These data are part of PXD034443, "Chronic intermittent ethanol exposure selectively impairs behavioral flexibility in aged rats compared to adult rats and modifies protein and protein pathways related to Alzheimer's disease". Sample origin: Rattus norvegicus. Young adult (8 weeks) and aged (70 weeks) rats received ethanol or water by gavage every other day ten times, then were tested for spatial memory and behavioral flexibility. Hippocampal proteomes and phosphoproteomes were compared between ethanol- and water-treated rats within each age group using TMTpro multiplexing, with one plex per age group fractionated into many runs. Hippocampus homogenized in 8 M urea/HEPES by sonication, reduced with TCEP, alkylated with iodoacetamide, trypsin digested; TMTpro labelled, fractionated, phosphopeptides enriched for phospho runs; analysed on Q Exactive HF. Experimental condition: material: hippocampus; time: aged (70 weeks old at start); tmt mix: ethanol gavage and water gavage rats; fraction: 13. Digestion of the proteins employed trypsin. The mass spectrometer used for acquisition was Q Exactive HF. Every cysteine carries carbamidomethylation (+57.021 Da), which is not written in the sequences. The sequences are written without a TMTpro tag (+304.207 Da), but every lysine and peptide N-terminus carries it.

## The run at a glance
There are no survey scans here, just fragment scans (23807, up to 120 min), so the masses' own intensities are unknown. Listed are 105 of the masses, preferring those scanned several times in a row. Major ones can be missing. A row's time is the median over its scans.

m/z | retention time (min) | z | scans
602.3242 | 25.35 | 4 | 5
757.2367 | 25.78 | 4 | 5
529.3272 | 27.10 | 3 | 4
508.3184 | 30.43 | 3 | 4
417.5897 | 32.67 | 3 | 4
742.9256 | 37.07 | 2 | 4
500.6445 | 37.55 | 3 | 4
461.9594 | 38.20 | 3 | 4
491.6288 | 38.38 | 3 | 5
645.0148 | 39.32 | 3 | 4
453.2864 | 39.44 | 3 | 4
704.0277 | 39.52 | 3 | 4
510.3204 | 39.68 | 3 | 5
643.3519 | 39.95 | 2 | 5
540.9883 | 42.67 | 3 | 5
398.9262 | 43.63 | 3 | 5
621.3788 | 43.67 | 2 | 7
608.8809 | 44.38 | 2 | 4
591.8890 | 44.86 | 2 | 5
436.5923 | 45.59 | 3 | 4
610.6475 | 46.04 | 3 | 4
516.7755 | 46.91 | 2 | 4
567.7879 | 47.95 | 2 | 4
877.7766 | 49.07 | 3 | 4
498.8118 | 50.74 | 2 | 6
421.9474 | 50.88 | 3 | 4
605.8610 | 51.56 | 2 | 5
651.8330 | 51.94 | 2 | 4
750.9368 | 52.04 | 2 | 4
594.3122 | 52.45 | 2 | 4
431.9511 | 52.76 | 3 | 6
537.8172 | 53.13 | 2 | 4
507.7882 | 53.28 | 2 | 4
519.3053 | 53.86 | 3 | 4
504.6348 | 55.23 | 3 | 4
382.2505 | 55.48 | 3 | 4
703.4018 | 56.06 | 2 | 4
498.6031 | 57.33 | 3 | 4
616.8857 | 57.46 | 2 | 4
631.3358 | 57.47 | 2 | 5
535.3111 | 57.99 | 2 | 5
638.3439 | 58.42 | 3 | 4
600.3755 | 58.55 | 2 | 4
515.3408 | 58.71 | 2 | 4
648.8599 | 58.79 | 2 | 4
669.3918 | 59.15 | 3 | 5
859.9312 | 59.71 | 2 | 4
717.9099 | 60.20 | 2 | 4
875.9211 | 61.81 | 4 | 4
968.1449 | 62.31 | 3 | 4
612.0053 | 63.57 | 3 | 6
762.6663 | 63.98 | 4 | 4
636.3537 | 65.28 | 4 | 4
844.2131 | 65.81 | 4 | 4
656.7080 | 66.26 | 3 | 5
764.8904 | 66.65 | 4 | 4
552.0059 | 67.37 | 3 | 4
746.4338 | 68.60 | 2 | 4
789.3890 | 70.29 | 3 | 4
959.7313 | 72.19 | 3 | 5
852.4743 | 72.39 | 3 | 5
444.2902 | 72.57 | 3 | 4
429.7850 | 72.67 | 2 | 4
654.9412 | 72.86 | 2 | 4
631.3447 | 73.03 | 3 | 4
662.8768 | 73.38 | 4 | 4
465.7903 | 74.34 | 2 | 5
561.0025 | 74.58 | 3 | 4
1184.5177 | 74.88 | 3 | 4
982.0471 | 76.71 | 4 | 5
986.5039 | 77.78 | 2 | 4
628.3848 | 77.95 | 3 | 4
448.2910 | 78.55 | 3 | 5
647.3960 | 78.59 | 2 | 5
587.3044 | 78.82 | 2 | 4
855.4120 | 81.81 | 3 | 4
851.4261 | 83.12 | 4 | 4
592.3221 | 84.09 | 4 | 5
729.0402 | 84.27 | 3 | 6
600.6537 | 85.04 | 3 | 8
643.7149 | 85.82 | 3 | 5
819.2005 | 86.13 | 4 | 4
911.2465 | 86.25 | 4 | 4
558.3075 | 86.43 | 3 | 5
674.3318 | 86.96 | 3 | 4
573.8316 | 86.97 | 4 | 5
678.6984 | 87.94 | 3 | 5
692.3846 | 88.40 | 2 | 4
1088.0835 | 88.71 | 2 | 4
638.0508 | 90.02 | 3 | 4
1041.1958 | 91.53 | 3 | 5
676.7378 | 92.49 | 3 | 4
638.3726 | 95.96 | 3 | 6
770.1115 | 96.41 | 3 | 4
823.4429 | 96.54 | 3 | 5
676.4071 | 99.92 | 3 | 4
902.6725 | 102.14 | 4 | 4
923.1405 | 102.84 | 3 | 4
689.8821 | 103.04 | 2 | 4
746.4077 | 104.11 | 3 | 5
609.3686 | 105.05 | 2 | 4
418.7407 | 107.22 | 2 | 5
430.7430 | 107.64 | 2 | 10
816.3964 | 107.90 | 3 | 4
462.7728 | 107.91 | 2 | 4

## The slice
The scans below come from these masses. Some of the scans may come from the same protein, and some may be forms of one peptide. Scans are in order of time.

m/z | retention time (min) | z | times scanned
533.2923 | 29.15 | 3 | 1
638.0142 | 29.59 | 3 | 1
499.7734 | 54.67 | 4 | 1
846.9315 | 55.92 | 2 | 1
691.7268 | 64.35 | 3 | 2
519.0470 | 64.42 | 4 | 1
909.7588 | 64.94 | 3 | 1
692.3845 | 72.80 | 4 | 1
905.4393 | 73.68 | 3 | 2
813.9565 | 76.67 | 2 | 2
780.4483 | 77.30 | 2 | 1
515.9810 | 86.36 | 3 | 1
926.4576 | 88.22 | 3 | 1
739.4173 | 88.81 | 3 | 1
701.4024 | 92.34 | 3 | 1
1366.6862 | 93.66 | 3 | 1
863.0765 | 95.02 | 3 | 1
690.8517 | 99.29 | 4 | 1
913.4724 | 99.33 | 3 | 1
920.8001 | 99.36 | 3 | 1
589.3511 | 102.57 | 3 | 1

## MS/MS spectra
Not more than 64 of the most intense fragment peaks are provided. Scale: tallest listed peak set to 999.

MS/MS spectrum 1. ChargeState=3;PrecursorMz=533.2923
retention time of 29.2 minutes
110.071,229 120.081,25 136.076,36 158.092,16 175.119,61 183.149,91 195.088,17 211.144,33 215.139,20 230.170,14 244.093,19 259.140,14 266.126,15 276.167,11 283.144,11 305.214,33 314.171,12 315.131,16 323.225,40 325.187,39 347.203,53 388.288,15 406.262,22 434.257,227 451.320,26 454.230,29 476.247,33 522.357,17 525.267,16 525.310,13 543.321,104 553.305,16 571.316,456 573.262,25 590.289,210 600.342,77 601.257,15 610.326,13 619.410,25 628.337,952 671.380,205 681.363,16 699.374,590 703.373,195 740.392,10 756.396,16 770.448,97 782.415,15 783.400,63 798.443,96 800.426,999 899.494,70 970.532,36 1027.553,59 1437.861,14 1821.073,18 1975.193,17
Candidate peptides:
1. EHGAVPLNEATR: very high
Source protein: UBX domain-containing protein 2B (Ubxn2b, P0C627)
What each peak is:
110.071,229 [Imm-H] 120.081,25 [unknown] 136.076,36 [unknown] 158.092,16 [y1-NH3] 175.119,61 [y1] 183.149,91 [PL-CO internal] 195.088,17 [HG internal] 211.144,33 [PL internal] 215.139,20 [unknown] 230.170,14 [unknown] 244.093,19 [NE internal] 259.140,14 [y2-NH3] 266.126,15 [HGA internal] 276.167,11 [y2] 283.144,11 [unknown] 305.214,33 [whole tag] 314.171,12 [unknown] 315.131,16 [NEA internal] 323.225,40 [unknown] 325.187,39 [PLN internal] 347.203,53 [y3] 388.288,15 [unknown] 406.262,22 [a1] 434.257,227 [b1] 451.320,26 [unknown] 454.230,29 [PLNE internal] 476.247,33 [y4] 522.357,17 [unknown] 525.267,16 [PLNEA internal] 525.310,13 [unknown] 543.321,104 [a2] 553.305,16 [b2-H2O] 571.316,456 [b2] 573.262,25 [y5-NH3] 590.289,210 [y5] 600.342,77 [a3] 601.257,15 [unknown] 610.326,13 [b3-H2O] 619.410,25 [unknown] 628.337,952 [b3] 671.380,205 [a4] 681.363,16 [b4-H2O] 699.374,590 [b4] 703.373,195 [y6] 740.392,10 [unknown] 756.396,16 [unknown] 770.448,97 [a5] 782.415,15 [y7-H2O] 783.400,63 [y7-NH3] 798.443,96 [b5] 800.426,999 [y7] 899.494,70 [y8] 970.532,36 [y9] 1027.553,59 [y10] 1437.861,14 [unknown] 1821.073,18 [unknown] 1975.193,17 [unknown]

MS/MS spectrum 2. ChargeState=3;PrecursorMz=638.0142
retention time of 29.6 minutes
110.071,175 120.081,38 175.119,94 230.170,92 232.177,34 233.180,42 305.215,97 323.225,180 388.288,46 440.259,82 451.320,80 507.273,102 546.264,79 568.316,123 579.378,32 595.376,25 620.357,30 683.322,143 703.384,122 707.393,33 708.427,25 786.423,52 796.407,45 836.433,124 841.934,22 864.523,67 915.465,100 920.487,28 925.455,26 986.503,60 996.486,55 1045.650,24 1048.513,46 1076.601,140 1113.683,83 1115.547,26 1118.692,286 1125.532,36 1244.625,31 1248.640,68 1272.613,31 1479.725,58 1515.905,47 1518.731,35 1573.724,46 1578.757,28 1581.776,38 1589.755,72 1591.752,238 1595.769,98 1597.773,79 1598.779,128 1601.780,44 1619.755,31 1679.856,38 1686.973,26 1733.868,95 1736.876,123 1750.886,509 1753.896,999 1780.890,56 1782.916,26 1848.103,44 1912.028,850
Candidate peptides:
1. SDISEPDREQK: high
Source protein: THO complex subunit 2 (Thoc2, A0A0G2K8V3)
What each peak is:
110.071,175 [unknown] 120.081,38 [unknown] 175.119,94 [unknown] 230.170,92 [unknown] 232.177,34 [unknown] 233.180,42 [unknown] 305.215,97 [whole tag] 323.225,180 [unknown] 388.288,46 [unknown] 440.259,82 [unknown] 451.320,80 [y1] 507.273,102 [b2] 546.264,79 [unknown] 568.316,123 [unknown] 579.378,32 [y2] 595.376,25 [unknown] 620.357,30 [b3] 683.322,143 [unknown] 703.384,122 [y9 2+] 707.393,33 [b4] 708.427,25 [y3] 786.423,52 [unknown] 796.407,45 [unknown] 836.433,124 [b5] 841.934,22 [unknown] 864.523,67 [y4] 915.465,100 [unknown] 920.487,28 [unknown] 925.455,26 [unknown] 986.503,60 [unknown] 996.486,55 [unknown] 1045.650,24 [unknown] 1048.513,46 [b7] 1076.601,140 [y6] 1113.683,83 [unknown] 1115.547,26 [unknown] 1118.692,286 [unknown] 1125.532,36 [unknown] 1244.625,31 [unknown] 1248.640,68 [unknown] 1272.613,31 [unknown] 1479.725,58 [unknown] 1515.905,47 [unknown] 1518.731,35 [unknown] 1573.724,46 [unknown] 1578.757,28 [unknown] 1581.776,38 [unknown] 1589.755,72 [unknown] 1591.752,238 [unknown] 1595.769,98 [unknown] 1597.773,79 [unknown] 1598.779,128 [unknown] 1601.780,44 [unknown] 1619.755,31 [unknown] 1679.856,38 [unknown] 1686.973,26 [unknown] 1733.868,95 [unknown] 1736.876,123 [unknown] 1750.886,509 [unknown] 1753.896,999 [unknown] 1780.890,56 [unknown] 1782.916,26 [unknown] 1848.103,44 [unknown] 1912.028,850 [parent]

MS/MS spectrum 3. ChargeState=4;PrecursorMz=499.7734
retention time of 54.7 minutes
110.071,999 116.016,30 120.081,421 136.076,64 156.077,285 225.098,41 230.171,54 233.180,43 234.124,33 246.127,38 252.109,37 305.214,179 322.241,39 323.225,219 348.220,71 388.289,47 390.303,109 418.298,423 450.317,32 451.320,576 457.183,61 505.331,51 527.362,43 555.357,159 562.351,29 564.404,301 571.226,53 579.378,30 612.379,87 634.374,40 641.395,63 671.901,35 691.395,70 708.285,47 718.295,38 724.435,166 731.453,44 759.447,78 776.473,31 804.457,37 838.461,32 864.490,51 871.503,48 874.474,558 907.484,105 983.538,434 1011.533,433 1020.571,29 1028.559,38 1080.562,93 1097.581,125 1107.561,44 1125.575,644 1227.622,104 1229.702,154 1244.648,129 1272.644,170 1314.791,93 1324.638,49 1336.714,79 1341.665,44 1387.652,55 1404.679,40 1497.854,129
Candidate peptides:
1. IHGFDHNFCLK: very high
Source protein: Galactose mutarotase (Galm, Q66HG4)
What each peak is:
110.071,999 [Imm-H] 116.016,30 [unknown] 120.081,421 [Imm-F] 136.076,64 [unknown] 156.077,285 [unknown] 225.098,41 [unknown] 230.171,54 [unknown] 233.180,43 [unknown] 234.124,33 [unknown] 246.127,38 [unknown] 252.109,37 [HN internal] 305.214,179 [whole tag] 322.241,39 [unknown] 323.225,219 [unknown] 348.220,71 [unknown] 388.289,47 [unknown] 390.303,109 [a1] 418.298,423 [b1] 450.317,32 [unknown] 451.320,576 [y1] 457.183,61 [HGFD internal] 505.331,51 [unknown] 527.362,43 [a2] 555.357,159 [b2] 562.351,29 [unknown] 564.404,301 [y2] 571.226,53 [unknown] 579.378,30 [unknown] 612.379,87 [b3] 634.374,40 [unknown] 641.395,63 [unknown] 671.901,35 [unknown] 691.395,70 [unknown] 708.285,47 [unknown] 718.295,38 [unknown] 724.435,166 [y3] 731.453,44 [a4] 759.447,78 [b4] 776.473,31 [unknown] 804.457,37 [unknown] 838.461,32 [unknown] 864.490,51 [unknown] 871.503,48 [y4] 874.474,558 [b5] 907.484,105 [unknown] 983.538,434 [a6] 1011.533,433 [b6] 1020.571,29 [unknown] 1028.559,38 [unknown] 1080.562,93 [unknown] 1097.581,125 [a7] 1107.561,44 [b7-H2O] 1125.575,644 [b7] 1227.622,104 [unknown] 1229.702,154 [unknown] 1244.648,129 [a8] 1272.644,170 [b8] 1314.791,93 [unknown] 1324.638,49 [unknown] 1336.714,79 [unknown] 1341.665,44 [unknown] 1387.652,55 [unknown] 1404.679,40 [unknown] 1497.854,129 [unknown]

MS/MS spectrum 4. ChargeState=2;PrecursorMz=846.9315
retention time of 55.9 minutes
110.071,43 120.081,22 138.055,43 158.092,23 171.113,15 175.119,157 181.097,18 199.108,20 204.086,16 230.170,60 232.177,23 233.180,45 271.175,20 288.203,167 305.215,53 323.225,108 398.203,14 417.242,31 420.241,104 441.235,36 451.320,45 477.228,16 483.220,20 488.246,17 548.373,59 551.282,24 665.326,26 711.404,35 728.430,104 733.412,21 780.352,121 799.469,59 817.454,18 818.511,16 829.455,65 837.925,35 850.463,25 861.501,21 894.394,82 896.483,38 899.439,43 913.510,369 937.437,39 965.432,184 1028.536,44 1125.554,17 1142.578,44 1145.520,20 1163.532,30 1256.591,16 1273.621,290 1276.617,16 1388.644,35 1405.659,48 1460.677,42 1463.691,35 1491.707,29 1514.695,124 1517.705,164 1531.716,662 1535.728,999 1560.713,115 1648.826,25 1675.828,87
Candidate peptides:
1. DMNDNAPTIEIR: very high
Source protein: Protocadherin 1 (Pcdh1, A0A8I5XVV3)
What each peak is:
110.071,43 [unknown] 120.081,22 [unknown] 138.055,43 [unknown] 158.092,23 [y1-NH3] 171.113,15 [PT-CO internal] 175.119,157 [y1] 181.097,18 [PT-H2O internal] 199.108,20 [PT internal] 204.086,16 [unknown] 230.170,60 [unknown] 232.177,23 [unknown] 233.180,45 [unknown] 271.175,20 [y2-NH3] 288.203,167 [y2] 305.215,53 [whole tag] 323.225,108 [unknown] 398.203,14 [unknown] 417.242,31 [y3] 420.241,104 [b1] 441.235,36 [PTIE internal] 451.320,45 [unknown] 477.228,16 [unknown] 483.220,20 [unknown] 488.246,17 [unknown] 548.373,59 [unknown] 551.282,24 [b2] 665.326,26 [b3] 711.404,35 [y6-NH3] 728.430,104 [y6] 733.412,21 [unknown] 780.352,121 [b4] 799.469,59 [y7] 817.454,18 [unknown] 818.511,16 [unknown] 829.455,65 [unknown] 837.925,35 [parent-H2O 2+] 850.463,25 [unknown] 861.501,21 [unknown] 894.394,82 [b5] 896.483,38 [y8-NH3] 899.439,43 [unknown] 913.510,369 [y8] 937.437,39 [a6] 965.432,184 [b6] 1028.536,44 [y9] 1125.554,17 [y10-NH3] 1142.578,44 [y10] 1145.520,20 [b8-H2O] 1163.532,30 [b8] 1256.591,16 [y11-NH3] 1273.621,290 [y11] 1276.617,16 [b9] 1388.644,35 [b10-NH3] 1405.659,48 [b10] 1460.677,42 [unknown] 1463.691,35 [unknown] 1491.707,29 [unknown] 1514.695,124 [unknown] 1517.705,164 [unknown] 1531.716,662 [unknown] 1535.728,999 [unknown] 1560.713,115 [unknown] 1648.826,25 [unknown] 1675.828,87 [unknown]

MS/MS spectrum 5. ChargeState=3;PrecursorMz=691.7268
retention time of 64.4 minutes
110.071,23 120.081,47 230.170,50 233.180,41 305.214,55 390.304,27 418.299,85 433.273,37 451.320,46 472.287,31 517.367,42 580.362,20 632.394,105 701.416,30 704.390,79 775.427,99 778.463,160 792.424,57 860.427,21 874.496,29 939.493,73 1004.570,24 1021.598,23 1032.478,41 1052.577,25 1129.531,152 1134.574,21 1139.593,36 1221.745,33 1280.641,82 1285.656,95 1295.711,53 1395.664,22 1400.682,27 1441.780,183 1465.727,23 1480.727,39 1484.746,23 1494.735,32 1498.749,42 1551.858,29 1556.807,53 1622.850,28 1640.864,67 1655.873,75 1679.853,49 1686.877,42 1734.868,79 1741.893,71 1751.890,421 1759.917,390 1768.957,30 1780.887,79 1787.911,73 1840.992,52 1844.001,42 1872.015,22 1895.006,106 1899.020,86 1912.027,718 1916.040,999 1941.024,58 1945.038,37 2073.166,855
Candidate peptides:
1. LVDCFISRPTEK: very high
Source protein: Gap junction protein (Gjb6, A6KHB2)
What each peak is:
110.071,23 [unknown] 120.081,47 [Imm-F] 230.170,50 [unknown] 233.180,41 [unknown] 305.214,55 [whole tag] 390.304,27 [a1] 418.299,85 [b1] 433.273,37 [unknown] 451.320,46 [y1] 472.287,31 [unknown] 517.367,42 [b2] 580.362,20 [y2] 632.394,105 [b3] 701.416,30 [unknown] 704.390,79 [unknown] 775.427,99 [unknown] 778.463,160 [y4] 792.424,57 [b4] 860.427,21 [unknown] 874.496,29 [unknown] 939.493,73 [b5] 1004.570,24 [y6-NH3] 1021.598,23 [y6] 1032.478,41 [unknown] 1052.577,25 [b6] 1129.531,152 [unknown] 1134.574,21 [unknown] 1139.593,36 [unknown] 1221.745,33 [unknown] 1280.641,82 [unknown] 1285.656,95 [unknown] 1295.711,53 [b8] 1395.664,22 [unknown] 1400.682,27 [unknown] 1441.780,183 [y9] 1465.727,23 [unknown] 1480.727,39 [unknown] 1484.746,23 [unknown] 1494.735,32 [unknown] 1498.749,42 [unknown] 1551.858,29 [unknown] 1556.807,53 [y10] 1622.850,28 [b11] 1640.864,67 [unknown] 1655.873,75 [y11] 1679.853,49 [unknown] 1686.877,42 [unknown] 1734.868,79 [unknown] 1741.893,71 [unknown] 1751.890,421 [unknown] 1759.917,390 [unknown] 1768.957,30 [unknown] 1780.887,79 [unknown] 1787.911,73 [unknown] 1840.992,52 [unknown] 1844.001,42 [unknown] 1872.015,22 [unknown] 1895.006,106 [unknown] 1899.020,86 [unknown] 1912.027,718 [unknown] 1916.040,999 [unknown] 1941.024,58 [unknown] 1945.038,37 [unknown] 2073.166,855 [parent]

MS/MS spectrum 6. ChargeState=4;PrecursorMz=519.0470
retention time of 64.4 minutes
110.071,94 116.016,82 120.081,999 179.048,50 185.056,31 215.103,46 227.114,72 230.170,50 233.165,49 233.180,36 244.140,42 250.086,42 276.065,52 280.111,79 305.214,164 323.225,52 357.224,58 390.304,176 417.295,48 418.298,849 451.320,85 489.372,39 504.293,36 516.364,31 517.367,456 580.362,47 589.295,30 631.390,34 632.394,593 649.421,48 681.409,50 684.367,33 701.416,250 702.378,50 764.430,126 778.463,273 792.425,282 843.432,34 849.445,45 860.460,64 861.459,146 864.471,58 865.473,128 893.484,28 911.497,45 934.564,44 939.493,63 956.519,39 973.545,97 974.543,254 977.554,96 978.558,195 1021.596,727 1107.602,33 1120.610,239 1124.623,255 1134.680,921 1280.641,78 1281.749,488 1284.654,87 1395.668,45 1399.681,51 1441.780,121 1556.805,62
The same neutral mass as scan 5, in a different charge state and at about the same time. The peaks in common include scan 5's b4, b5, y1, y2, y4, y6, y9 and y10.
Candidate peptides:
1. LVDCFISRPTEK: very high
Source protein: Gap junction protein (Gjb6, A6KHB2)
What each peak is:
110.071,94 [unknown] 116.016,82 [unknown] 120.081,999 [Imm-F] 179.048,50 [unknown] 185.056,31 [unknown] 215.103,46 [VD internal] 227.114,72 [unknown] 230.170,50 [unknown] 233.165,49 [unknown] 233.180,36 [unknown] 244.140,42 [SR internal] 250.086,42 [unknown] 276.065,52 [DC internal] 280.111,79 [unknown] 305.214,164 [whole tag] 323.225,52 [unknown] 357.224,58 [ISR internal] 390.304,176 [a1] 417.295,48 [unknown] 418.298,849 [b1] 451.320,85 [y1] 489.372,39 [a2] 504.293,36 [FISR internal] 516.364,31 [unknown] 517.367,456 [b2] 580.362,47 [y2] 589.295,30 [unknown] 631.390,34 [unknown] 632.394,593 [b3] 649.421,48 [unknown] 681.409,50 [y3] 684.367,33 [unknown] 701.416,250 [unknown] 702.378,50 [unknown] 764.430,126 [a4] 778.463,273 [y4] 792.425,282 [b4] 843.432,34 [unknown] 849.445,45 [unknown] 860.460,64 [unknown] 861.459,146 [unknown] 864.471,58 [unknown] 865.473,128 [unknown] 893.484,28 [unknown] 911.497,45 [a5] 934.564,44 [y5] 939.493,63 [b5] 956.519,39 [unknown] 973.545,97 [unknown] 974.543,254 [unknown] 977.554,96 [unknown] 978.558,195 [unknown] 1021.596,727 [y6] 1107.602,33 [unknown] 1120.610,239 [unknown] 1124.623,255 [unknown] 1134.680,921 [y7] 1280.641,78 [unknown] 1281.749,488 [y8] 1284.654,87 [unknown] 1395.668,45 [unknown] 1399.681,51 [unknown] 1441.780,121 [y9] 1556.805,62 [y10]

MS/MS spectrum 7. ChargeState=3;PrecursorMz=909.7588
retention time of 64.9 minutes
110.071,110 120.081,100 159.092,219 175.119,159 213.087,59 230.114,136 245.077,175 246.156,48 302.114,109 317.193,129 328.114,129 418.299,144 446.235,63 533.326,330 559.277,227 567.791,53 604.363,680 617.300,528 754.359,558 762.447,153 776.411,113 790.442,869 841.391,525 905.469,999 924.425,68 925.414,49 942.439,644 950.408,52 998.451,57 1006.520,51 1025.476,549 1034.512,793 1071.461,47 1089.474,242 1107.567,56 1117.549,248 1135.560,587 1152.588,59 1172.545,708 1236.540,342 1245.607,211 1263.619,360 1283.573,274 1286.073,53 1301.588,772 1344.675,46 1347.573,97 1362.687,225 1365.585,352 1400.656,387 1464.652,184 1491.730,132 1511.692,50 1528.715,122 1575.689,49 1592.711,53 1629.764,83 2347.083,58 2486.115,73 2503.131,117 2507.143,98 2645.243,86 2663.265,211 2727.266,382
Candidate peptides:
1. LDAWDETQVEFM[+15.9949]TSHGNEAAR: very high
Source protein: ArfGAP with dual PH domains 1 (Adap1, A0A8I5ZRW6)
What each peak is:
110.071,110 [Imm-H] 120.081,100 [Imm-F] 159.092,219 [Imm-W] 175.119,159 [y1] 213.087,59 [unknown] 230.114,136 [TQ internal] 245.077,175 [DE internal] 246.156,48 [y2] 302.114,109 [WD internal] 317.193,129 [y3] 328.114,129 [unknown] 418.299,144 [b1] 446.235,63 [y4] 533.326,330 [b2] 559.277,227 [unknown] 567.791,53 [unknown] 604.363,680 [b3] 617.300,528 [y6] 754.359,558 [y7] 762.447,153 [a4] 776.411,113 [unknown] 790.442,869 [b4] 841.391,525 [y8] 905.469,999 [b5] 924.425,68 [y9-H2O] 925.414,49 [y9-NH3] 942.439,644 [y9] 950.408,52 [unknown] 998.451,57 [unknown] 1006.520,51 [a6] 1025.476,549 [y10-CH4SO] 1034.512,793 [b6] 1071.461,47 [y10-H2O] 1089.474,242 [y10] 1107.567,56 [a7] 1117.549,248 [b7-H2O] 1135.560,587 [b7] 1152.588,59 [unknown] 1172.545,708 [y11-CH4SO] 1236.540,342 [y11] 1245.607,211 [b8-H2O] 1263.619,360 [b8] 1283.573,274 [unknown] 1286.073,53 [unknown] 1301.588,772 [y12-CH4SO] 1344.675,46 [b9-H2O] 1347.573,97 [y12-H2O] 1362.687,225 [b9] 1365.585,352 [y12] 1400.656,387 [y13-CH4SO] 1464.652,184 [y13] 1491.730,132 [b10] 1511.692,50 [unknown] 1528.715,122 [y14-CH4SO] 1575.689,49 [y14-NH3] 1592.711,53 [y14] 1629.764,83 [y15-CH4SO] 2347.083,58 [b18-CH4SO] 2486.115,73 [unknown] 2503.131,117 [unknown] 2507.143,98 [unknown] 2645.243,86 [unknown] 2663.265,211 [unknown] 2727.266,382 [parent]

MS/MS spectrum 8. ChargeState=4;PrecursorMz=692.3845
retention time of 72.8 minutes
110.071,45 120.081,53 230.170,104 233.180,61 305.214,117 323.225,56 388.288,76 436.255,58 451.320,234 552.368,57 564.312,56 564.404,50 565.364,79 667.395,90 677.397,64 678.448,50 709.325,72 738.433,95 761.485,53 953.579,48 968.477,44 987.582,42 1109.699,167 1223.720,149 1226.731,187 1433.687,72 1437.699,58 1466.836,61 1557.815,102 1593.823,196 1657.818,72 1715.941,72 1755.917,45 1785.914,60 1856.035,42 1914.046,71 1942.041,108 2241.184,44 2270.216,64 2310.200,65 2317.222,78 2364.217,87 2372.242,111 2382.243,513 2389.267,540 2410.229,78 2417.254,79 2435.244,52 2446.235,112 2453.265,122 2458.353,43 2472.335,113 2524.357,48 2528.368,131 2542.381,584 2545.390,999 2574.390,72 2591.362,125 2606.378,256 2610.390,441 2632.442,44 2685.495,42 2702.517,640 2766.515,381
Candidate peptides:
1. MQLKPMEINPEM[+15.9949]LNK plus a sodium ion in place of a proton (+21.982 Da), site not determined: low
Source protein: Ubiquitin carboxyl-terminal hydrolase isozyme L1 (Uchl1, Q00981), if the peptide is right
What each peak is:
110.071,45 [unknown] 120.081,53 [unknown] 230.170,104 [unknown] 233.180,61 [unknown] 305.214,117 [whole tag] 323.225,56 [unknown] 388.288,76 [unknown] 436.255,58 [b1] 451.320,234 [y1] 552.368,57 [unknown] 564.312,56 [b2] 564.404,50 [unknown] 565.364,79 [y2] 667.395,90 [unknown] 677.397,64 [b3] 678.448,50 [y3] 709.325,72 [unknown] 738.433,95 [unknown] 761.485,53 [y4-CH4SO] 953.579,48 [unknown] 968.477,44 [unknown] 987.582,42 [unknown] 1109.699,167 [b4] 1223.720,149 [unknown] 1226.731,187 [unknown] 1433.687,72 [unknown] 1437.699,58 [unknown] 1466.836,61 [b7] 1557.815,102 [unknown] 1593.823,196 [y11-CH4SO] 1657.818,72 [y11] 1715.941,72 [unknown] 1755.917,45 [unknown] 1785.914,60 [unknown] 1856.035,42 [unknown] 1914.046,71 [a11] 1942.041,108 [b11] 2241.184,44 [unknown] 2270.216,64 [unknown] 2310.200,65 [unknown] 2317.222,78 [unknown] 2364.217,87 [unknown] 2372.242,111 [unknown] 2382.243,513 [unknown] 2389.267,540 [unknown] 2410.229,78 [unknown] 2417.254,79 [unknown] 2435.244,52 [unknown] 2446.235,112 [unknown] 2453.265,122 [unknown] 2458.353,43 [unknown] 2472.335,113 [unknown] 2524.357,48 [unknown] 2528.368,131 [unknown] 2542.381,584 [unknown] 2545.390,999 [unknown] 2574.390,72 [unknown] 2591.362,125 [unknown] 2606.378,256 [unknown] 2610.390,441 [unknown] 2632.442,44 [unknown] 2685.495,42 [unknown] 2702.517,640 [unknown] 2766.515,381 [parent]

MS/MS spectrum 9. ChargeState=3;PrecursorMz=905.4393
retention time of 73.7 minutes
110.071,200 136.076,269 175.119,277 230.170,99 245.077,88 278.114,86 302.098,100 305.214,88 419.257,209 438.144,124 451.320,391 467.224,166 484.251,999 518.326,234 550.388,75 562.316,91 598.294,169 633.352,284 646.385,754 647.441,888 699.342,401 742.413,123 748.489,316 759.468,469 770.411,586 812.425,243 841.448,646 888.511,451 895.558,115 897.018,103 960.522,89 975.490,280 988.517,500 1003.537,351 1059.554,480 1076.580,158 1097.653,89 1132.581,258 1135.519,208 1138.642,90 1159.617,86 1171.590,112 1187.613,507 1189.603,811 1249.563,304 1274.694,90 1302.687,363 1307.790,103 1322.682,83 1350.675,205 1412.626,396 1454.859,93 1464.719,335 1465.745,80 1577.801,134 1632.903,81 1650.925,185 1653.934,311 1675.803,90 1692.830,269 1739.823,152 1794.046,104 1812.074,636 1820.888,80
Candidate peptides:
1. NVQLEDEGIYNCYITNPPDR: very high
Source protein: Sodium channel regulatory subunit beta-2 (Scn2b, P54900)
What each peak is:
110.071,200 [unknown] 136.076,269 [Imm-Y] 175.119,277 [y1] 230.170,99 [unknown] 245.077,88 [ED internal] 278.114,86 [YN internal] 302.098,100 [DEG internal] 305.214,88 [whole tag] 419.257,209 [b1] 438.144,124 [YNC internal] 451.320,391 [unknown] 467.224,166 [y4-NH3] 484.251,999 [y4] 518.326,234 [b2] 550.388,75 [unknown] 562.316,91 [unknown] 598.294,169 [y5] 633.352,284 [unknown] 646.385,754 [b3] 647.441,888 [unknown] 699.342,401 [y6] 742.413,123 [unknown] 748.489,316 [unknown] 759.468,469 [b4] 770.411,586 [unknown] 812.425,243 [y7] 841.448,646 [unknown] 888.511,451 [b5] 895.558,115 [unknown] 897.018,103 [unknown] 960.522,89 [unknown] 975.490,280 [y8] 988.517,500 [unknown] 1003.537,351 [b6] 1059.554,480 [unknown] 1076.580,158 [unknown] 1097.653,89 [unknown] 1132.581,258 [b7] 1135.519,208 [y9] 1138.642,90 [unknown] 1159.617,86 [unknown] 1171.590,112 [b8-H2O] 1187.613,507 [unknown] 1189.603,811 [b8] 1249.563,304 [y10] 1274.694,90 [a9] 1302.687,363 [b9] 1307.790,103 [unknown] 1322.682,83 [unknown] 1350.675,205 [unknown] 1412.626,396 [y11] 1454.859,93 [unknown] 1464.719,335 [unknown] 1465.745,80 [b10] 1577.801,134 [unknown] 1632.903,81 [unknown] 1650.925,185 [unknown] 1653.934,311 [unknown] 1675.803,90 [unknown] 1692.830,269 [unknown] 1739.823,152 [b12] 1794.046,104 [unknown] 1812.074,636 [unknown] 1820.888,80 [unknown]

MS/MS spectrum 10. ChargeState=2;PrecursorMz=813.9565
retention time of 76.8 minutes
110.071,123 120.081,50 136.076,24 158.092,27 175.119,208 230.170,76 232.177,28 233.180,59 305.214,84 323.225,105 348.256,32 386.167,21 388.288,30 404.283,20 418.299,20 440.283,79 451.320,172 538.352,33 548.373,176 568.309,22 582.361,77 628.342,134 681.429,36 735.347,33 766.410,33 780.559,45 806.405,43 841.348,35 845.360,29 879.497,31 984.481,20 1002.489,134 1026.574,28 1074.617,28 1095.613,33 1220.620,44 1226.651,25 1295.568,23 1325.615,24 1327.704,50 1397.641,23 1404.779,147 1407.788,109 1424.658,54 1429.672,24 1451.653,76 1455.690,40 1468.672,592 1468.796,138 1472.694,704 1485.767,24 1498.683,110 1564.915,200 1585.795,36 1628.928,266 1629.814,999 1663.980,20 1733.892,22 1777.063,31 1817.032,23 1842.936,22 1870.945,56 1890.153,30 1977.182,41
Candidate peptides: unassigned

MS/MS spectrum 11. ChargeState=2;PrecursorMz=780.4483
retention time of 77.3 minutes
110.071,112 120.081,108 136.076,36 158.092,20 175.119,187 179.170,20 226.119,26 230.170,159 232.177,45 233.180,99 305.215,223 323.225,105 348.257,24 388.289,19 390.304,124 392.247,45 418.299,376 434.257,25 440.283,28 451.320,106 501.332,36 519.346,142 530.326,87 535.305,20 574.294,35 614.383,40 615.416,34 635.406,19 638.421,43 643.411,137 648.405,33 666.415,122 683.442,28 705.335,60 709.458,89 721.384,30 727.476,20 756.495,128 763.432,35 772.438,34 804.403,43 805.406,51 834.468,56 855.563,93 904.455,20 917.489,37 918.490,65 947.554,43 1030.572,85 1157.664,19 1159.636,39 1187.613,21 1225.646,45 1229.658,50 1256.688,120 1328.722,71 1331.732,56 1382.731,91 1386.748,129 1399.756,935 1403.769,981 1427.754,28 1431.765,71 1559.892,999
Candidate peptides:
1. PQLIVMGNLDR: high
Source protein: Protocadherin 1 (Pcdh1, A0A8I5XVV3)
What each peak is:
110.071,112 [unknown] 120.081,108 [unknown] 136.076,36 [unknown] 158.092,20 [y1-NH3] 175.119,187 [y1] 179.170,20 [unknown] 226.119,26 [unknown] 230.170,159 [unknown] 232.177,45 [unknown] 233.180,99 [unknown] 305.215,223 [whole tag] 323.225,105 [unknown] 348.257,24 [unknown] 388.289,19 [unknown] 390.304,124 [unknown] 392.247,45 [unknown] 418.299,376 [unknown] 434.257,25 [unknown] 440.283,28 [unknown] 451.320,106 [unknown] 501.332,36 [unknown] 519.346,142 [unknown] 530.326,87 [b2] 535.305,20 [unknown] 574.294,35 [y5] 614.383,40 [unknown] 615.416,34 [a3] 635.406,19 [unknown] 638.421,43 [unknown] 643.411,137 [b3] 648.405,33 [unknown] 666.415,122 [unknown] 683.442,28 [unknown] 705.335,60 [y6] 709.458,89 [unknown] 721.384,30 [unknown] 727.476,20 [unknown] 756.495,128 [b4] 763.432,35 [unknown] 772.438,34 [unknown] 804.403,43 [y7] 805.406,51 [unknown] 834.468,56 [unknown] 855.563,93 [b5] 904.455,20 [unknown] 917.489,37 [y8] 918.490,65 [unknown] 947.554,43 [unknown] 1030.572,85 [y9] 1157.664,19 [b8] 1159.636,39 [unknown] 1187.613,21 [unknown] 1225.646,45 [unknown] 1229.658,50 [unknown] 1256.688,120 [unknown] 1328.722,71 [unknown] 1331.732,56 [unknown] 1382.731,91 [unknown] 1386.748,129 [unknown] 1399.756,935 [unknown] 1403.769,981 [unknown] 1427.754,28 [unknown] 1431.765,71 [unknown] 1559.892,999 [parent]

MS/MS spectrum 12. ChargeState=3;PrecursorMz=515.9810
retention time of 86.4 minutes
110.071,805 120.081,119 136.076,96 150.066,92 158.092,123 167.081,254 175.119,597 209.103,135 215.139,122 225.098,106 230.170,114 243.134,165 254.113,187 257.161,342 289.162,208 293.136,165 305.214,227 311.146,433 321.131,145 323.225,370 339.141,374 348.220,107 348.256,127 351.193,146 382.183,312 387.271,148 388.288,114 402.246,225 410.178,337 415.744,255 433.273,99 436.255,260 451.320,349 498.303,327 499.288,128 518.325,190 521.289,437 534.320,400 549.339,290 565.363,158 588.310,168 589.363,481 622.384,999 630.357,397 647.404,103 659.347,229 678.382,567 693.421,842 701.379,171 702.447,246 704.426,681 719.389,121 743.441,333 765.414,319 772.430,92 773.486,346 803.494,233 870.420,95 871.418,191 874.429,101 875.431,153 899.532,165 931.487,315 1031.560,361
Candidate peptides:
1. GATIGVLLDLNR: very high
Source protein: Tripartite motif-containing 9 (Trim9, A0A8I6A649)
What each peak is:
110.071,805 [unknown] 120.081,119 [unknown] 136.076,96 [unknown] 150.066,92 [unknown] 158.092,123 [y1-NH3] 167.081,254 [unknown] 175.119,597 [y1] 209.103,135 [unknown] 215.139,122 [unknown] 225.098,106 [unknown] 230.170,114 [unknown] 243.134,165 [unknown] 254.113,187 [unknown] 257.161,342 [unknown] 289.162,208 [y2] 293.136,165 [unknown] 305.214,227 [whole tag] 311.146,433 [unknown] 321.131,145 [unknown] 323.225,370 [unknown] 339.141,374 [unknown] 348.220,107 [unknown] 348.256,127 [unknown] 351.193,146 [unknown] 382.183,312 [unknown] 387.271,148 [unknown] 388.288,114 [unknown] 402.246,225 [y3] 410.178,337 [unknown] 415.744,255 [unknown] 433.273,99 [b2] 436.255,260 [unknown] 451.320,349 [unknown] 498.303,327 [y9-NH3 2+] 499.288,128 [unknown] 518.325,190 [unknown] 521.289,437 [unknown] 534.320,400 [b3] 549.339,290 [unknown] 565.363,158 [unknown] 588.310,168 [unknown] 589.363,481 [unknown] 622.384,999 [unknown] 630.357,397 [y5] 647.404,103 [b4] 659.347,229 [unknown] 678.382,567 [unknown] 693.421,842 [unknown] 701.379,171 [unknown] 702.447,246 [unknown] 704.426,681 [b5] 719.389,121 [unknown] 743.441,333 [y6] 765.414,319 [unknown] 772.430,92 [unknown] 773.486,346 [unknown] 803.494,233 [b6] 870.420,95 [unknown] 871.418,191 [unknown] 874.429,101 [unknown] 875.431,153 [unknown] 899.532,165 [y8] 931.487,315 [unknown] 1031.560,361 [unknown]

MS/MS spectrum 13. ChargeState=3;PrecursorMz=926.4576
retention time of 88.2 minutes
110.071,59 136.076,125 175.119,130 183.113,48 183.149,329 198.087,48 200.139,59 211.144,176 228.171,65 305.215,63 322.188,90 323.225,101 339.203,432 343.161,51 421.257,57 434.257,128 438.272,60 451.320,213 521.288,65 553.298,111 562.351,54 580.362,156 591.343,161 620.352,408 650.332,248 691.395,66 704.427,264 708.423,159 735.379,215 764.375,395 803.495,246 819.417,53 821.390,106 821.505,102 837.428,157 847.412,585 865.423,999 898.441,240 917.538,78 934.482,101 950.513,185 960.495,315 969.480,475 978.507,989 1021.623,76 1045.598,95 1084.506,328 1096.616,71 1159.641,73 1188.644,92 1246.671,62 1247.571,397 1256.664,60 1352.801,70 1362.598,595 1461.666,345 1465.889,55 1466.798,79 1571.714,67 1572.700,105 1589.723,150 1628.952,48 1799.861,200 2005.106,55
Candidate peptides:
1. ESENTLPIQVDYDAYDAQVFR: very high
Source protein: GATOR1 complex protein DEPDC5 (Depdc5, A0A8I5YBC5)
What each peak is:
110.071,59 [unknown] 136.076,125 [Imm-Y] 175.119,130 [y1] 183.113,48 [unknown] 183.149,329 [LP-CO internal] 198.087,48 [unknown] 200.139,59 [unknown] 211.144,176 [LP internal] 228.171,65 [unknown] 305.215,63 [whole tag] 322.188,90 [y2] 323.225,101 [unknown] 339.203,432 [PIQ internal] 343.161,51 [QVD internal] 421.257,57 [y3] 434.257,128 [b1] 438.272,60 [PIQV internal] 451.320,213 [unknown] 521.288,65 [b2] 553.298,111 [PIQVD internal] 562.351,54 [unknown] 580.362,156 [unknown] 591.343,161 [unknown] 620.352,408 [y5] 650.332,248 [b3] 691.395,66 [unknown] 704.427,264 [unknown] 708.423,159 [unknown] 735.379,215 [y6] 764.375,395 [b4] 803.495,246 [unknown] 819.417,53 [unknown] 821.390,106 [unknown] 821.505,102 [unknown] 837.428,157 [a5] 847.412,585 [b5-H2O] 865.423,999 [b5] 898.441,240 [y7] 917.538,78 [unknown] 934.482,101 [unknown] 950.513,185 [a6] 960.495,315 [b6-H2O] 969.480,475 [y8] 978.507,989 [b6] 1021.623,76 [unknown] 1045.598,95 [unknown] 1084.506,328 [y9] 1096.616,71 [unknown] 1159.641,73 [unknown] 1188.644,92 [b8] 1246.671,62 [unknown] 1247.571,397 [y10] 1256.664,60 [unknown] 1352.801,70 [unknown] 1362.598,595 [y11] 1461.666,345 [y12] 1465.889,55 [unknown] 1466.798,79 [unknown] 1571.714,67 [y13-H2O] 1572.700,105 [y13-NH3] 1589.723,150 [y13] 1628.952,48 [unknown] 1799.861,200 [y15] 2005.106,55 [unknown]

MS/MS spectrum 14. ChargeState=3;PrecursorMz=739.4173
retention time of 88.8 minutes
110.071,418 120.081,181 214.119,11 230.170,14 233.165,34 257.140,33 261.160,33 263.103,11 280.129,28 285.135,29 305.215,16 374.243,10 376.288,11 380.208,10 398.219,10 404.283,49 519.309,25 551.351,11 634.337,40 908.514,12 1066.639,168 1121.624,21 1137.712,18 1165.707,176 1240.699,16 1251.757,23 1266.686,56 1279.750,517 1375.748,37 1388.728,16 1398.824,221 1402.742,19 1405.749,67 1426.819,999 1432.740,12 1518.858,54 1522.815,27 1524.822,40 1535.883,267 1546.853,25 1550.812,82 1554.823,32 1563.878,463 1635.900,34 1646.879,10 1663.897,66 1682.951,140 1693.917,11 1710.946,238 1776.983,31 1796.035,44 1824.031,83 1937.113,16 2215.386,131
Candidate peptides:
1. VDDKVNFHFILFN: very high
Source protein: Ubiquitin carboxyl-terminal hydrolase isozyme L1 (Uchl1, Q00981)
What each peak is:
110.071,418 [Imm-H] 120.081,181 [Imm-F] 214.119,11 [VN internal] 230.170,14 [unknown] 233.165,34 [FI-CO internal] 257.140,33 [FH-CO internal] 261.160,33 [FI internal] 263.103,11 [y2-NH3] 280.129,28 [y2] 285.135,29 [FH internal] 305.215,16 [whole tag] 374.243,10 [FIL internal] 376.288,11 [a1] 380.208,10 [unknown] 398.219,10 [HFI internal] 404.283,49 [b1] 519.309,25 [b2] 551.351,11 [unknown] 634.337,40 [b3] 908.514,12 [unknown] 1066.639,168 [b4] 1121.624,21 [unknown] 1137.712,18 [a5] 1165.707,176 [b5] 1240.699,16 [unknown] 1251.757,23 [a6] 1266.686,56 [unknown] 1279.750,517 [b6] 1375.748,37 [unknown] 1388.728,16 [unknown] 1398.824,221 [a7] 1402.742,19 [unknown] 1405.749,67 [unknown] 1426.819,999 [b7] 1432.740,12 [unknown] 1518.858,54 [unknown] 1522.815,27 [unknown] 1524.822,40 [unknown] 1535.883,267 [a8] 1546.853,25 [b8-NH3] 1550.812,82 [unknown] 1554.823,32 [unknown] 1563.878,463 [b8] 1635.900,34 [unknown] 1646.879,10 [unknown] 1663.897,66 [unknown] 1682.951,140 [a9] 1693.917,11 [b9-NH3] 1710.946,238 [b9] 1776.983,31 [unknown] 1796.035,44 [a10] 1824.031,83 [b10] 1937.113,16 [b11] 2215.386,131 [unknown]

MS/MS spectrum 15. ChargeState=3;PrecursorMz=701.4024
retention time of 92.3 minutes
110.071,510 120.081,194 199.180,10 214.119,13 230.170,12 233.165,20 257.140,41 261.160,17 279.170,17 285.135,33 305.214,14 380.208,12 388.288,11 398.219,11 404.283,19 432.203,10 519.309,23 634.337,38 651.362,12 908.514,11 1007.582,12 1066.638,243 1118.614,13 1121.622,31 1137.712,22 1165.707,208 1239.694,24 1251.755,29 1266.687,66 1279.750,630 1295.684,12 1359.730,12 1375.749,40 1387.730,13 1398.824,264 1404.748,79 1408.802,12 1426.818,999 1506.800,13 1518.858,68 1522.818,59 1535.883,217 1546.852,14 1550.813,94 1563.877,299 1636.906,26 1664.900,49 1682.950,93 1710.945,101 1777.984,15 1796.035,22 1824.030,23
Relative to scan 14, the neutral mass is about 114.04 Da lighter. Shared peaks include scan 14's b3, b4, b5, b6, b7, b8, b9 and b10.
Candidate peptides:
1. VDDKVNFHFILF: very high
Source protein: Ubiquitin carboxyl-terminal hydrolase isozyme L1 (Uchl1, Q00981)
What each peak is:
110.071,510 [Imm-H] 120.081,194 [Imm-F] 199.180,10 [unknown] 214.119,13 [VN internal] 230.170,12 [unknown] 233.165,20 [unknown] 257.140,41 [FH-CO internal] 261.160,17 [y2-H2O] 279.170,17 [y2] 285.135,33 [FH internal] 305.214,14 [whole tag] 380.208,12 [unknown] 388.288,11 [unknown] 398.219,11 [HFI internal] 404.283,19 [b1] 432.203,10 [FHF internal] 519.309,23 [b2] 634.337,38 [b3] 651.362,12 [unknown] 908.514,11 [unknown] 1007.582,12 [unknown] 1066.638,243 [b4] 1118.614,13 [unknown] 1121.622,31 [unknown] 1137.712,22 [a5] 1165.707,208 [b5] 1239.694,24 [unknown] 1251.755,29 [a6] 1266.687,66 [unknown] 1279.750,630 [b6] 1295.684,12 [unknown] 1359.730,12 [unknown] 1375.749,40 [unknown] 1387.730,13 [unknown] 1398.824,264 [a7] 1404.748,79 [unknown] 1408.802,12 [b7-H2O] 1426.818,999 [b7] 1506.800,13 [unknown] 1518.858,68 [unknown] 1522.818,59 [unknown] 1535.883,217 [a8] 1546.852,14 [b8-NH3] 1550.813,94 [unknown] 1563.877,299 [b8] 1636.906,26 [unknown] 1664.900,49 [unknown] 1682.950,93 [a9] 1710.945,101 [b9] 1777.984,15 [unknown] 1796.035,22 [a10] 1824.030,23 [b10]

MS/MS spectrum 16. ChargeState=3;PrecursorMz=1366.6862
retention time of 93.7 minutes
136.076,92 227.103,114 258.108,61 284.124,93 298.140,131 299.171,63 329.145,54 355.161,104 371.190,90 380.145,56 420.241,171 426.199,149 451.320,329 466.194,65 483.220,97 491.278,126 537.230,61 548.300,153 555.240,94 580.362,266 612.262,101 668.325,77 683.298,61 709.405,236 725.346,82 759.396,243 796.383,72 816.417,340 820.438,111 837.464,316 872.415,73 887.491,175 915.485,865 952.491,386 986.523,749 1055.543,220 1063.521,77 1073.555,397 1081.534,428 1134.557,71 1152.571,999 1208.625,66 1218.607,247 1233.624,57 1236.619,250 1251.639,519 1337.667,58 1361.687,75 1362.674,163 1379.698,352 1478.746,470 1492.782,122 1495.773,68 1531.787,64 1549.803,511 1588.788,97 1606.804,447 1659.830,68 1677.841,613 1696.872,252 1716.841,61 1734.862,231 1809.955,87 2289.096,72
Candidate peptides:
1. DAGPNGVASYELQAGPEAQELFGLQVAEDQEEK: very high
Source protein: Protocadherin 1 (Pcdh1, A0A8I5XVV3)
What each peak is:
136.076,92 [Imm-Y] 227.103,114 [PE internal] 258.108,61 [QE internal] 284.124,93 [GPE internal] 298.140,131 [PEA internal] 299.171,63 [GLQ internal] 329.145,54 [EAQ internal] 355.161,104 [AGPE internal] 371.190,90 [ELQ internal] 380.145,56 [SYE internal] 420.241,171 [b1] 426.199,149 [PEAQ internal] 451.320,329 [y1] 466.194,65 [unknown] 483.220,97 [unknown] 491.278,126 [b2] 537.230,61 [unknown] 548.300,153 [b3] 555.240,94 [PEAQE internal] 580.362,266 [y2] 612.262,101 [unknown] 668.325,77 [PEAQEL internal] 683.298,61 [unknown] 709.405,236 [y3] 725.346,82 [unknown] 759.396,243 [b5] 796.383,72 [unknown] 816.417,340 [b6] 820.438,111 [y4-NH3] 837.464,316 [y4] 872.415,73 [unknown] 887.491,175 [a7] 915.485,865 [b7] 952.491,386 [y5] 986.523,749 [b8] 1055.543,220 [b9-H2O] 1063.521,77 [y6-H2O] 1073.555,397 [b9] 1081.534,428 [y6] 1134.557,71 [y7-H2O] 1152.571,999 [y7] 1208.625,66 [a10] 1218.607,247 [b10-H2O] 1233.624,57 [y8-H2O] 1236.619,250 [b10] 1251.639,519 [y8] 1337.667,58 [unknown] 1361.687,75 [y9-H2O] 1362.674,163 [y9-NH3] 1379.698,352 [y9] 1478.746,470 [b12] 1492.782,122 [y10] 1495.773,68 [unknown] 1531.787,64 [y11-H2O] 1549.803,511 [y11] 1588.788,97 [b13-H2O] 1606.804,447 [b13] 1659.830,68 [b14-H2O] 1677.841,613 [b14] 1696.872,252 [y12] 1716.841,61 [b15-H2O] 1734.862,231 [b15] 1809.955,87 [y13] 2289.096,72 [b20]

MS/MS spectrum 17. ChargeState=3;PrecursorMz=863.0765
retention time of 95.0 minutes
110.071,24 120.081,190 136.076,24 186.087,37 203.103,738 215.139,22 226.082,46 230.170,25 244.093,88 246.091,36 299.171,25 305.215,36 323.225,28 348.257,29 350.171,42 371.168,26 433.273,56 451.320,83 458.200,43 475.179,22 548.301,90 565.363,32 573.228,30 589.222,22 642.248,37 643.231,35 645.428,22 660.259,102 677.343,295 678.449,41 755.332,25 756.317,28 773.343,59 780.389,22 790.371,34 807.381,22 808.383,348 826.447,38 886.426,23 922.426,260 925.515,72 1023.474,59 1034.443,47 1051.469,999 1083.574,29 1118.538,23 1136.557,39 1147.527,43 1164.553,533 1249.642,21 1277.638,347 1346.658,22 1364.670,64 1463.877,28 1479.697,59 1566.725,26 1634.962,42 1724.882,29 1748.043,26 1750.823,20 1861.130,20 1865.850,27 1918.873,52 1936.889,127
Candidate peptides:
1. QN[+0.9840]EMNELISDSGQNAITSFPS: very high
Source protein: Gap junction protein (Gjb6, A6KHB2)
What each peak is:
110.071,24 [unknown] 120.081,190 [Imm-F] 136.076,24 [unknown] 186.087,37 [GQ internal] 203.103,738 [y2] 215.139,22 [IT internal] 226.082,46 [NE-H2O internal] 230.170,25 [unknown] 244.093,88 [NE internal] 246.091,36 [MN internal] 299.171,25 [NAI internal] 305.215,36 [whole tag] 323.225,28 [unknown] 348.257,29 [unknown] 350.171,42 [y3] 371.168,26 [GQNA internal] 433.273,56 [b1] 451.320,83 [unknown] 458.200,43 [unknown] 475.179,22 [unknown] 548.301,90 [b2] 565.363,32 [unknown] 573.228,30 [unknown] 589.222,22 [unknown] 642.248,37 [unknown] 643.231,35 [unknown] 645.428,22 [unknown] 660.259,102 [unknown] 677.343,295 [b3] 678.449,41 [unknown] 755.332,25 [unknown] 756.317,28 [unknown] 773.343,59 [unknown] 780.389,22 [a4] 790.371,34 [b4-H2O] 807.381,22 [unknown] 808.383,348 [b4] 826.447,38 [unknown] 886.426,23 [unknown] 922.426,260 [b5] 925.515,72 [unknown] 1023.474,59 [a6] 1034.443,47 [b6-NH3] 1051.469,999 [b6] 1083.574,29 [unknown] 1118.538,23 [unknown] 1136.557,39 [a7] 1147.527,43 [b7-NH3] 1164.553,533 [b7] 1249.642,21 [a8] 1277.638,347 [b8] 1346.658,22 [b9-H2O] 1364.670,64 [b9] 1463.877,28 [unknown] 1479.697,59 [b10] 1566.725,26 [b11] 1634.962,42 [unknown] 1724.882,29 [unknown] 1748.043,26 [unknown] 1750.823,20 [unknown] 1861.130,20 [unknown] 1865.850,27 [b14] 1918.873,52 [b15-H2O] 1936.889,127 [b15]

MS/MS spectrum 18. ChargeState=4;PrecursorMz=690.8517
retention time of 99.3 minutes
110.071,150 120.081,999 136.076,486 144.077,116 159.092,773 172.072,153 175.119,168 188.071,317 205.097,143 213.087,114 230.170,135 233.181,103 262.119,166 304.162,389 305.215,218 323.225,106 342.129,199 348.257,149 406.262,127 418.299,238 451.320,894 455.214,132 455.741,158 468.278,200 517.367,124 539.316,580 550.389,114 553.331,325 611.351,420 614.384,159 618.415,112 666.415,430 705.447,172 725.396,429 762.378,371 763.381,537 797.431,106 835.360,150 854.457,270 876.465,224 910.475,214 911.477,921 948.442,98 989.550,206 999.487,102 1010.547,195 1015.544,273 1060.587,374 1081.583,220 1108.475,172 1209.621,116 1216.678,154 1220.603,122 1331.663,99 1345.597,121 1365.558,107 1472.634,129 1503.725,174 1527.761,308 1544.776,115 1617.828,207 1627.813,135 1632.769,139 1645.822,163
Candidate peptides: unknown

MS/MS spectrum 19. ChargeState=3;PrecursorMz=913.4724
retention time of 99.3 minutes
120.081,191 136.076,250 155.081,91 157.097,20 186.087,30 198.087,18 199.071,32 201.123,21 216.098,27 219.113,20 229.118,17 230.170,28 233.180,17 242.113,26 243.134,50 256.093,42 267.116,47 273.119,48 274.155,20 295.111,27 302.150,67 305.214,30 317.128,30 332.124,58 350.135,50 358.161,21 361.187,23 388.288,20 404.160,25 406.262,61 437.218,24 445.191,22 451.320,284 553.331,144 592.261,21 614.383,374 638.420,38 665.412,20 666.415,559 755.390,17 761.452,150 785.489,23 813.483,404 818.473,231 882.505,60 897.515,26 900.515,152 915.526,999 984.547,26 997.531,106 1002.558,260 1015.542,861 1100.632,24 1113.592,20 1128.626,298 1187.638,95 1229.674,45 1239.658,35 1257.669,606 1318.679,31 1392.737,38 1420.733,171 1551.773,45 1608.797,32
Candidate peptides:
1. TFIFSDLEYMGQSPGFYK: very high
Source protein: Tryptophan--tRNA ligase, cytoplasmic (Wars1, Q6P7B0)
What each peak is:
120.081,191 [Imm-F] 136.076,250 [Imm-Y] 155.081,91 [PG internal] 157.097,20 [unknown] 186.087,30 [GQ internal] 198.087,18 [QS-H2O internal] 199.071,32 [unknown] 201.123,21 [DL-CO internal] 216.098,27 [QS internal] 219.113,20 [unknown] 229.118,17 [DL internal] 230.170,28 [unknown] 233.180,17 [unknown] 242.113,26 [SPG internal] 243.134,50 [LE internal] 256.093,42 [unknown] 267.116,47 [YM-CO internal] 273.119,48 [GQS internal] 274.155,20 [unknown] 295.111,27 [YM internal] 302.150,67 [PGF internal] 305.214,30 [whole tag] 317.128,30 [MGQ internal] 332.124,58 [FSD-H2O internal] 350.135,50 [FSD internal] 358.161,21 [DLE internal] 361.187,23 [unknown] 388.288,20 [unknown] 404.160,25 [MGQS internal] 406.262,61 [b1] 437.218,24 [unknown] 445.191,22 [SDLE internal] 451.320,284 [y1] 553.331,144 [b2] 592.261,21 [unknown] 614.383,374 [y2] 638.420,38 [a3] 665.412,20 [unknown] 666.415,559 [b3] 755.390,17 [unknown] 761.452,150 [y3] 785.489,23 [a4] 813.483,404 [b4] 818.473,231 [y4] 882.505,60 [b5-H2O] 897.515,26 [unknown] 900.515,152 [b5] 915.526,999 [y5] 984.547,26 [y6-H2O] 997.531,106 [b6-H2O] 1002.558,260 [y6] 1015.542,861 [b6] 1100.632,24 [a7] 1113.592,20 [y7-NH3] 1128.626,298 [b7] 1187.638,95 [y8] 1229.674,45 [a8] 1239.658,35 [b8-H2O] 1257.669,606 [b8] 1318.679,31 [y9] 1392.737,38 [a9] 1420.733,171 [b9] 1551.773,45 [b10] 1608.797,32 [b11]

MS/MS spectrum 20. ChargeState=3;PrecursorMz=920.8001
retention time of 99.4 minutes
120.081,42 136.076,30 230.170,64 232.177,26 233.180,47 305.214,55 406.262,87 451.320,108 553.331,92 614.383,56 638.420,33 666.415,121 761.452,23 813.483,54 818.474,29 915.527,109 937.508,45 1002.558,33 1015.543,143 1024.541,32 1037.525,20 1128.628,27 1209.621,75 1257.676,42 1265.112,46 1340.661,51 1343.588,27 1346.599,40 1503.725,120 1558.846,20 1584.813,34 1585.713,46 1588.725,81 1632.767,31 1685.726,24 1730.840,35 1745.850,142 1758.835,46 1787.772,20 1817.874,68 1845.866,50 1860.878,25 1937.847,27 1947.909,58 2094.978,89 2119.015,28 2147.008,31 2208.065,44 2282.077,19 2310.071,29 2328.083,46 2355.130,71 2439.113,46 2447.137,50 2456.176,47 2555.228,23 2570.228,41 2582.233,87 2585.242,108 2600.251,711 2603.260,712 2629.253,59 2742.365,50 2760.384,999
Candidate peptides: no reliable match

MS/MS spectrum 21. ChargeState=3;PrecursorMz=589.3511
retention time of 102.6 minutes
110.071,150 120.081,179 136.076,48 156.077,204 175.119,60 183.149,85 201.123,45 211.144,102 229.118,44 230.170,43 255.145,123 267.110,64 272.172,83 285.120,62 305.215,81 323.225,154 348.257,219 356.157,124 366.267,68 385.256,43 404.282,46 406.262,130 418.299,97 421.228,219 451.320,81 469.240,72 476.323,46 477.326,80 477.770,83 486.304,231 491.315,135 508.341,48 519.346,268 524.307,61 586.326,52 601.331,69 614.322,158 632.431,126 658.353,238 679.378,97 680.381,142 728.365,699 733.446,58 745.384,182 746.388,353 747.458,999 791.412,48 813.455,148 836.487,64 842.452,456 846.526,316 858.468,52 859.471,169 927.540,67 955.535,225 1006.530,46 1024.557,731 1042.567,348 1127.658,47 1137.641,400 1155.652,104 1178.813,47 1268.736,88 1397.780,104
Candidate peptides:
1. TLIDVLQPLIAEH: very high
Source protein: Tryptophan--tRNA ligase, cytoplasmic (Wars1, Q6P7B0)
What each peak is:
110.071,150 [Imm-H] 120.081,179 [unknown] 136.076,48 [unknown] 156.077,204 [y1] 175.119,60 [unknown] 183.149,85 [unknown] 201.123,45 [unknown] 211.144,102 [unknown] 229.118,44 [unknown] 230.170,43 [unknown] 255.145,123 [unknown] 267.110,64 [y2-H2O] 272.172,83 [unknown] 285.120,62 [y2] 305.215,81 [whole tag] 323.225,154 [unknown] 348.257,219 [unknown] 356.157,124 [y3] 366.267,68 [unknown] 385.256,43 [unknown] 404.282,46 [unknown] 406.262,130 [b1] 418.299,97 [unknown] 421.228,219 [unknown] 451.320,81 [unknown] 469.240,72 [y4] 476.323,46 [unknown] 477.326,80 [unknown] 477.770,83 [unknown] 486.304,231 [unknown] 491.315,135 [unknown] 508.341,48 [unknown] 519.346,268 [b2] 524.307,61 [PLIAE internal] 586.326,52 [unknown] 601.331,69 [unknown] 614.322,158 [unknown] 632.431,126 [b3] 658.353,238 [unknown] 679.378,97 [y6] 680.381,142 [unknown] 728.365,699 [unknown] 733.446,58 [unknown] 745.384,182 [unknown] 746.388,353 [unknown] 747.458,999 [b4] 791.412,48 [unknown] 813.455,148 [unknown] 836.487,64 [unknown] 842.452,456 [unknown] 846.526,316 [b5] 858.468,52 [unknown] 859.471,169 [unknown] 927.540,67 [unknown] 955.535,225 [unknown] 1006.530,46 [unknown] 1024.557,731 [unknown] 1042.567,348 [unknown] 1127.658,47 [unknown] 1137.641,400 [unknown] 1155.652,104 [unknown] 1178.813,47 [unknown] 1268.736,88 [unknown] 1397.780,104 [unknown]

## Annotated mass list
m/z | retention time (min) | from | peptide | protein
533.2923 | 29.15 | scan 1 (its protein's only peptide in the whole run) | EHGAVPLNEATR | Ubxn2b (rests on one peptide)
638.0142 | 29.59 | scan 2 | SDISEPDREQK | Thoc2
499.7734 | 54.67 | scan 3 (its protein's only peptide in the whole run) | IHGFDHNFCLK | Galm (rests on one peptide)
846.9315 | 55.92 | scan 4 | DMNDNAPTIEIR | Pcdh1
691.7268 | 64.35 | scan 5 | LVDCFISRPTEK | Gjb6
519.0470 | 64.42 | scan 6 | LVDCFISRPTEK | Gjb6
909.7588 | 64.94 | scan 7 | LDAWDETQVEFM[+15.9949]TSHGNEAAR | Adap1
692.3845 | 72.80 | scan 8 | MQLKPMEINPEM[+15.9949]LNK plus a sodium ion in place of a proton (+21.982 Da), site not determined (only a guess) | Uchl1, if the peptide is right
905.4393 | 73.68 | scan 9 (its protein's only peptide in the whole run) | NVQLEDEGIYNCYITNPPDR | Scn2b (rests on one peptide)
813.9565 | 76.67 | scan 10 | unassigned | -
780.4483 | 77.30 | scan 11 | PQLIVMGNLDR | Pcdh1
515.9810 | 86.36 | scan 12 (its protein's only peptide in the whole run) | GATIGVLLDLNR | Trim9 (rests on one peptide)
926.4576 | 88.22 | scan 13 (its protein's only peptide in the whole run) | ESENTLPIQVDYDAYDAQVFR | Depdc5 (rests on one peptide)
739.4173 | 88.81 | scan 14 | VDDKVNFHFILFN | Uchl1
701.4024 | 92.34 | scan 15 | VDDKVNFHFILF | Uchl1
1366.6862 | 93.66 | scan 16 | DAGPNGVASYELQAGPEAQELFGLQVAEDQEEK | Pcdh1
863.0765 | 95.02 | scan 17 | QN[+0.9840]EMNELISDSGQNAITSFPS | Gjb6
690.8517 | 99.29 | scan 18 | unassigned | -
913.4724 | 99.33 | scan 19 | TFIFSDLEYMGQSPGFYK | Wars1
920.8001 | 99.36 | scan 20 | unassigned | -
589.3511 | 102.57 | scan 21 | TLIDVLQPLIAEH | Wars1

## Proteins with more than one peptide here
- Scans 4, 11 and 16: 3 peptides of Protocadherin 1 (Pcdh1, A0A8I5XVV3). These scans cover residues 189-221, 223-233 and 372-383 of its 1231 residues.
- Scans 5, 6 and 17: 2 peptides of Gap junction protein (Gjb6, A6KHB2). These scans cover residues 177-188 and 241-261 of its 261 residues.
- Scans 14 and 15: 2 peptides of Ubiquitin carboxyl-terminal hydrolase isozyme L1 (Uchl1, Q00981). These scans cover residues 154-166 of its 223 residues. Scan 8 may belong here too.
- Scans 19 and 21: 2 peptides of Tryptophan--tRNA ligase, cytoplasmic (Wars1, Q6P7B0). These scans cover residues 236-253 and 437-449 of its 481 residues.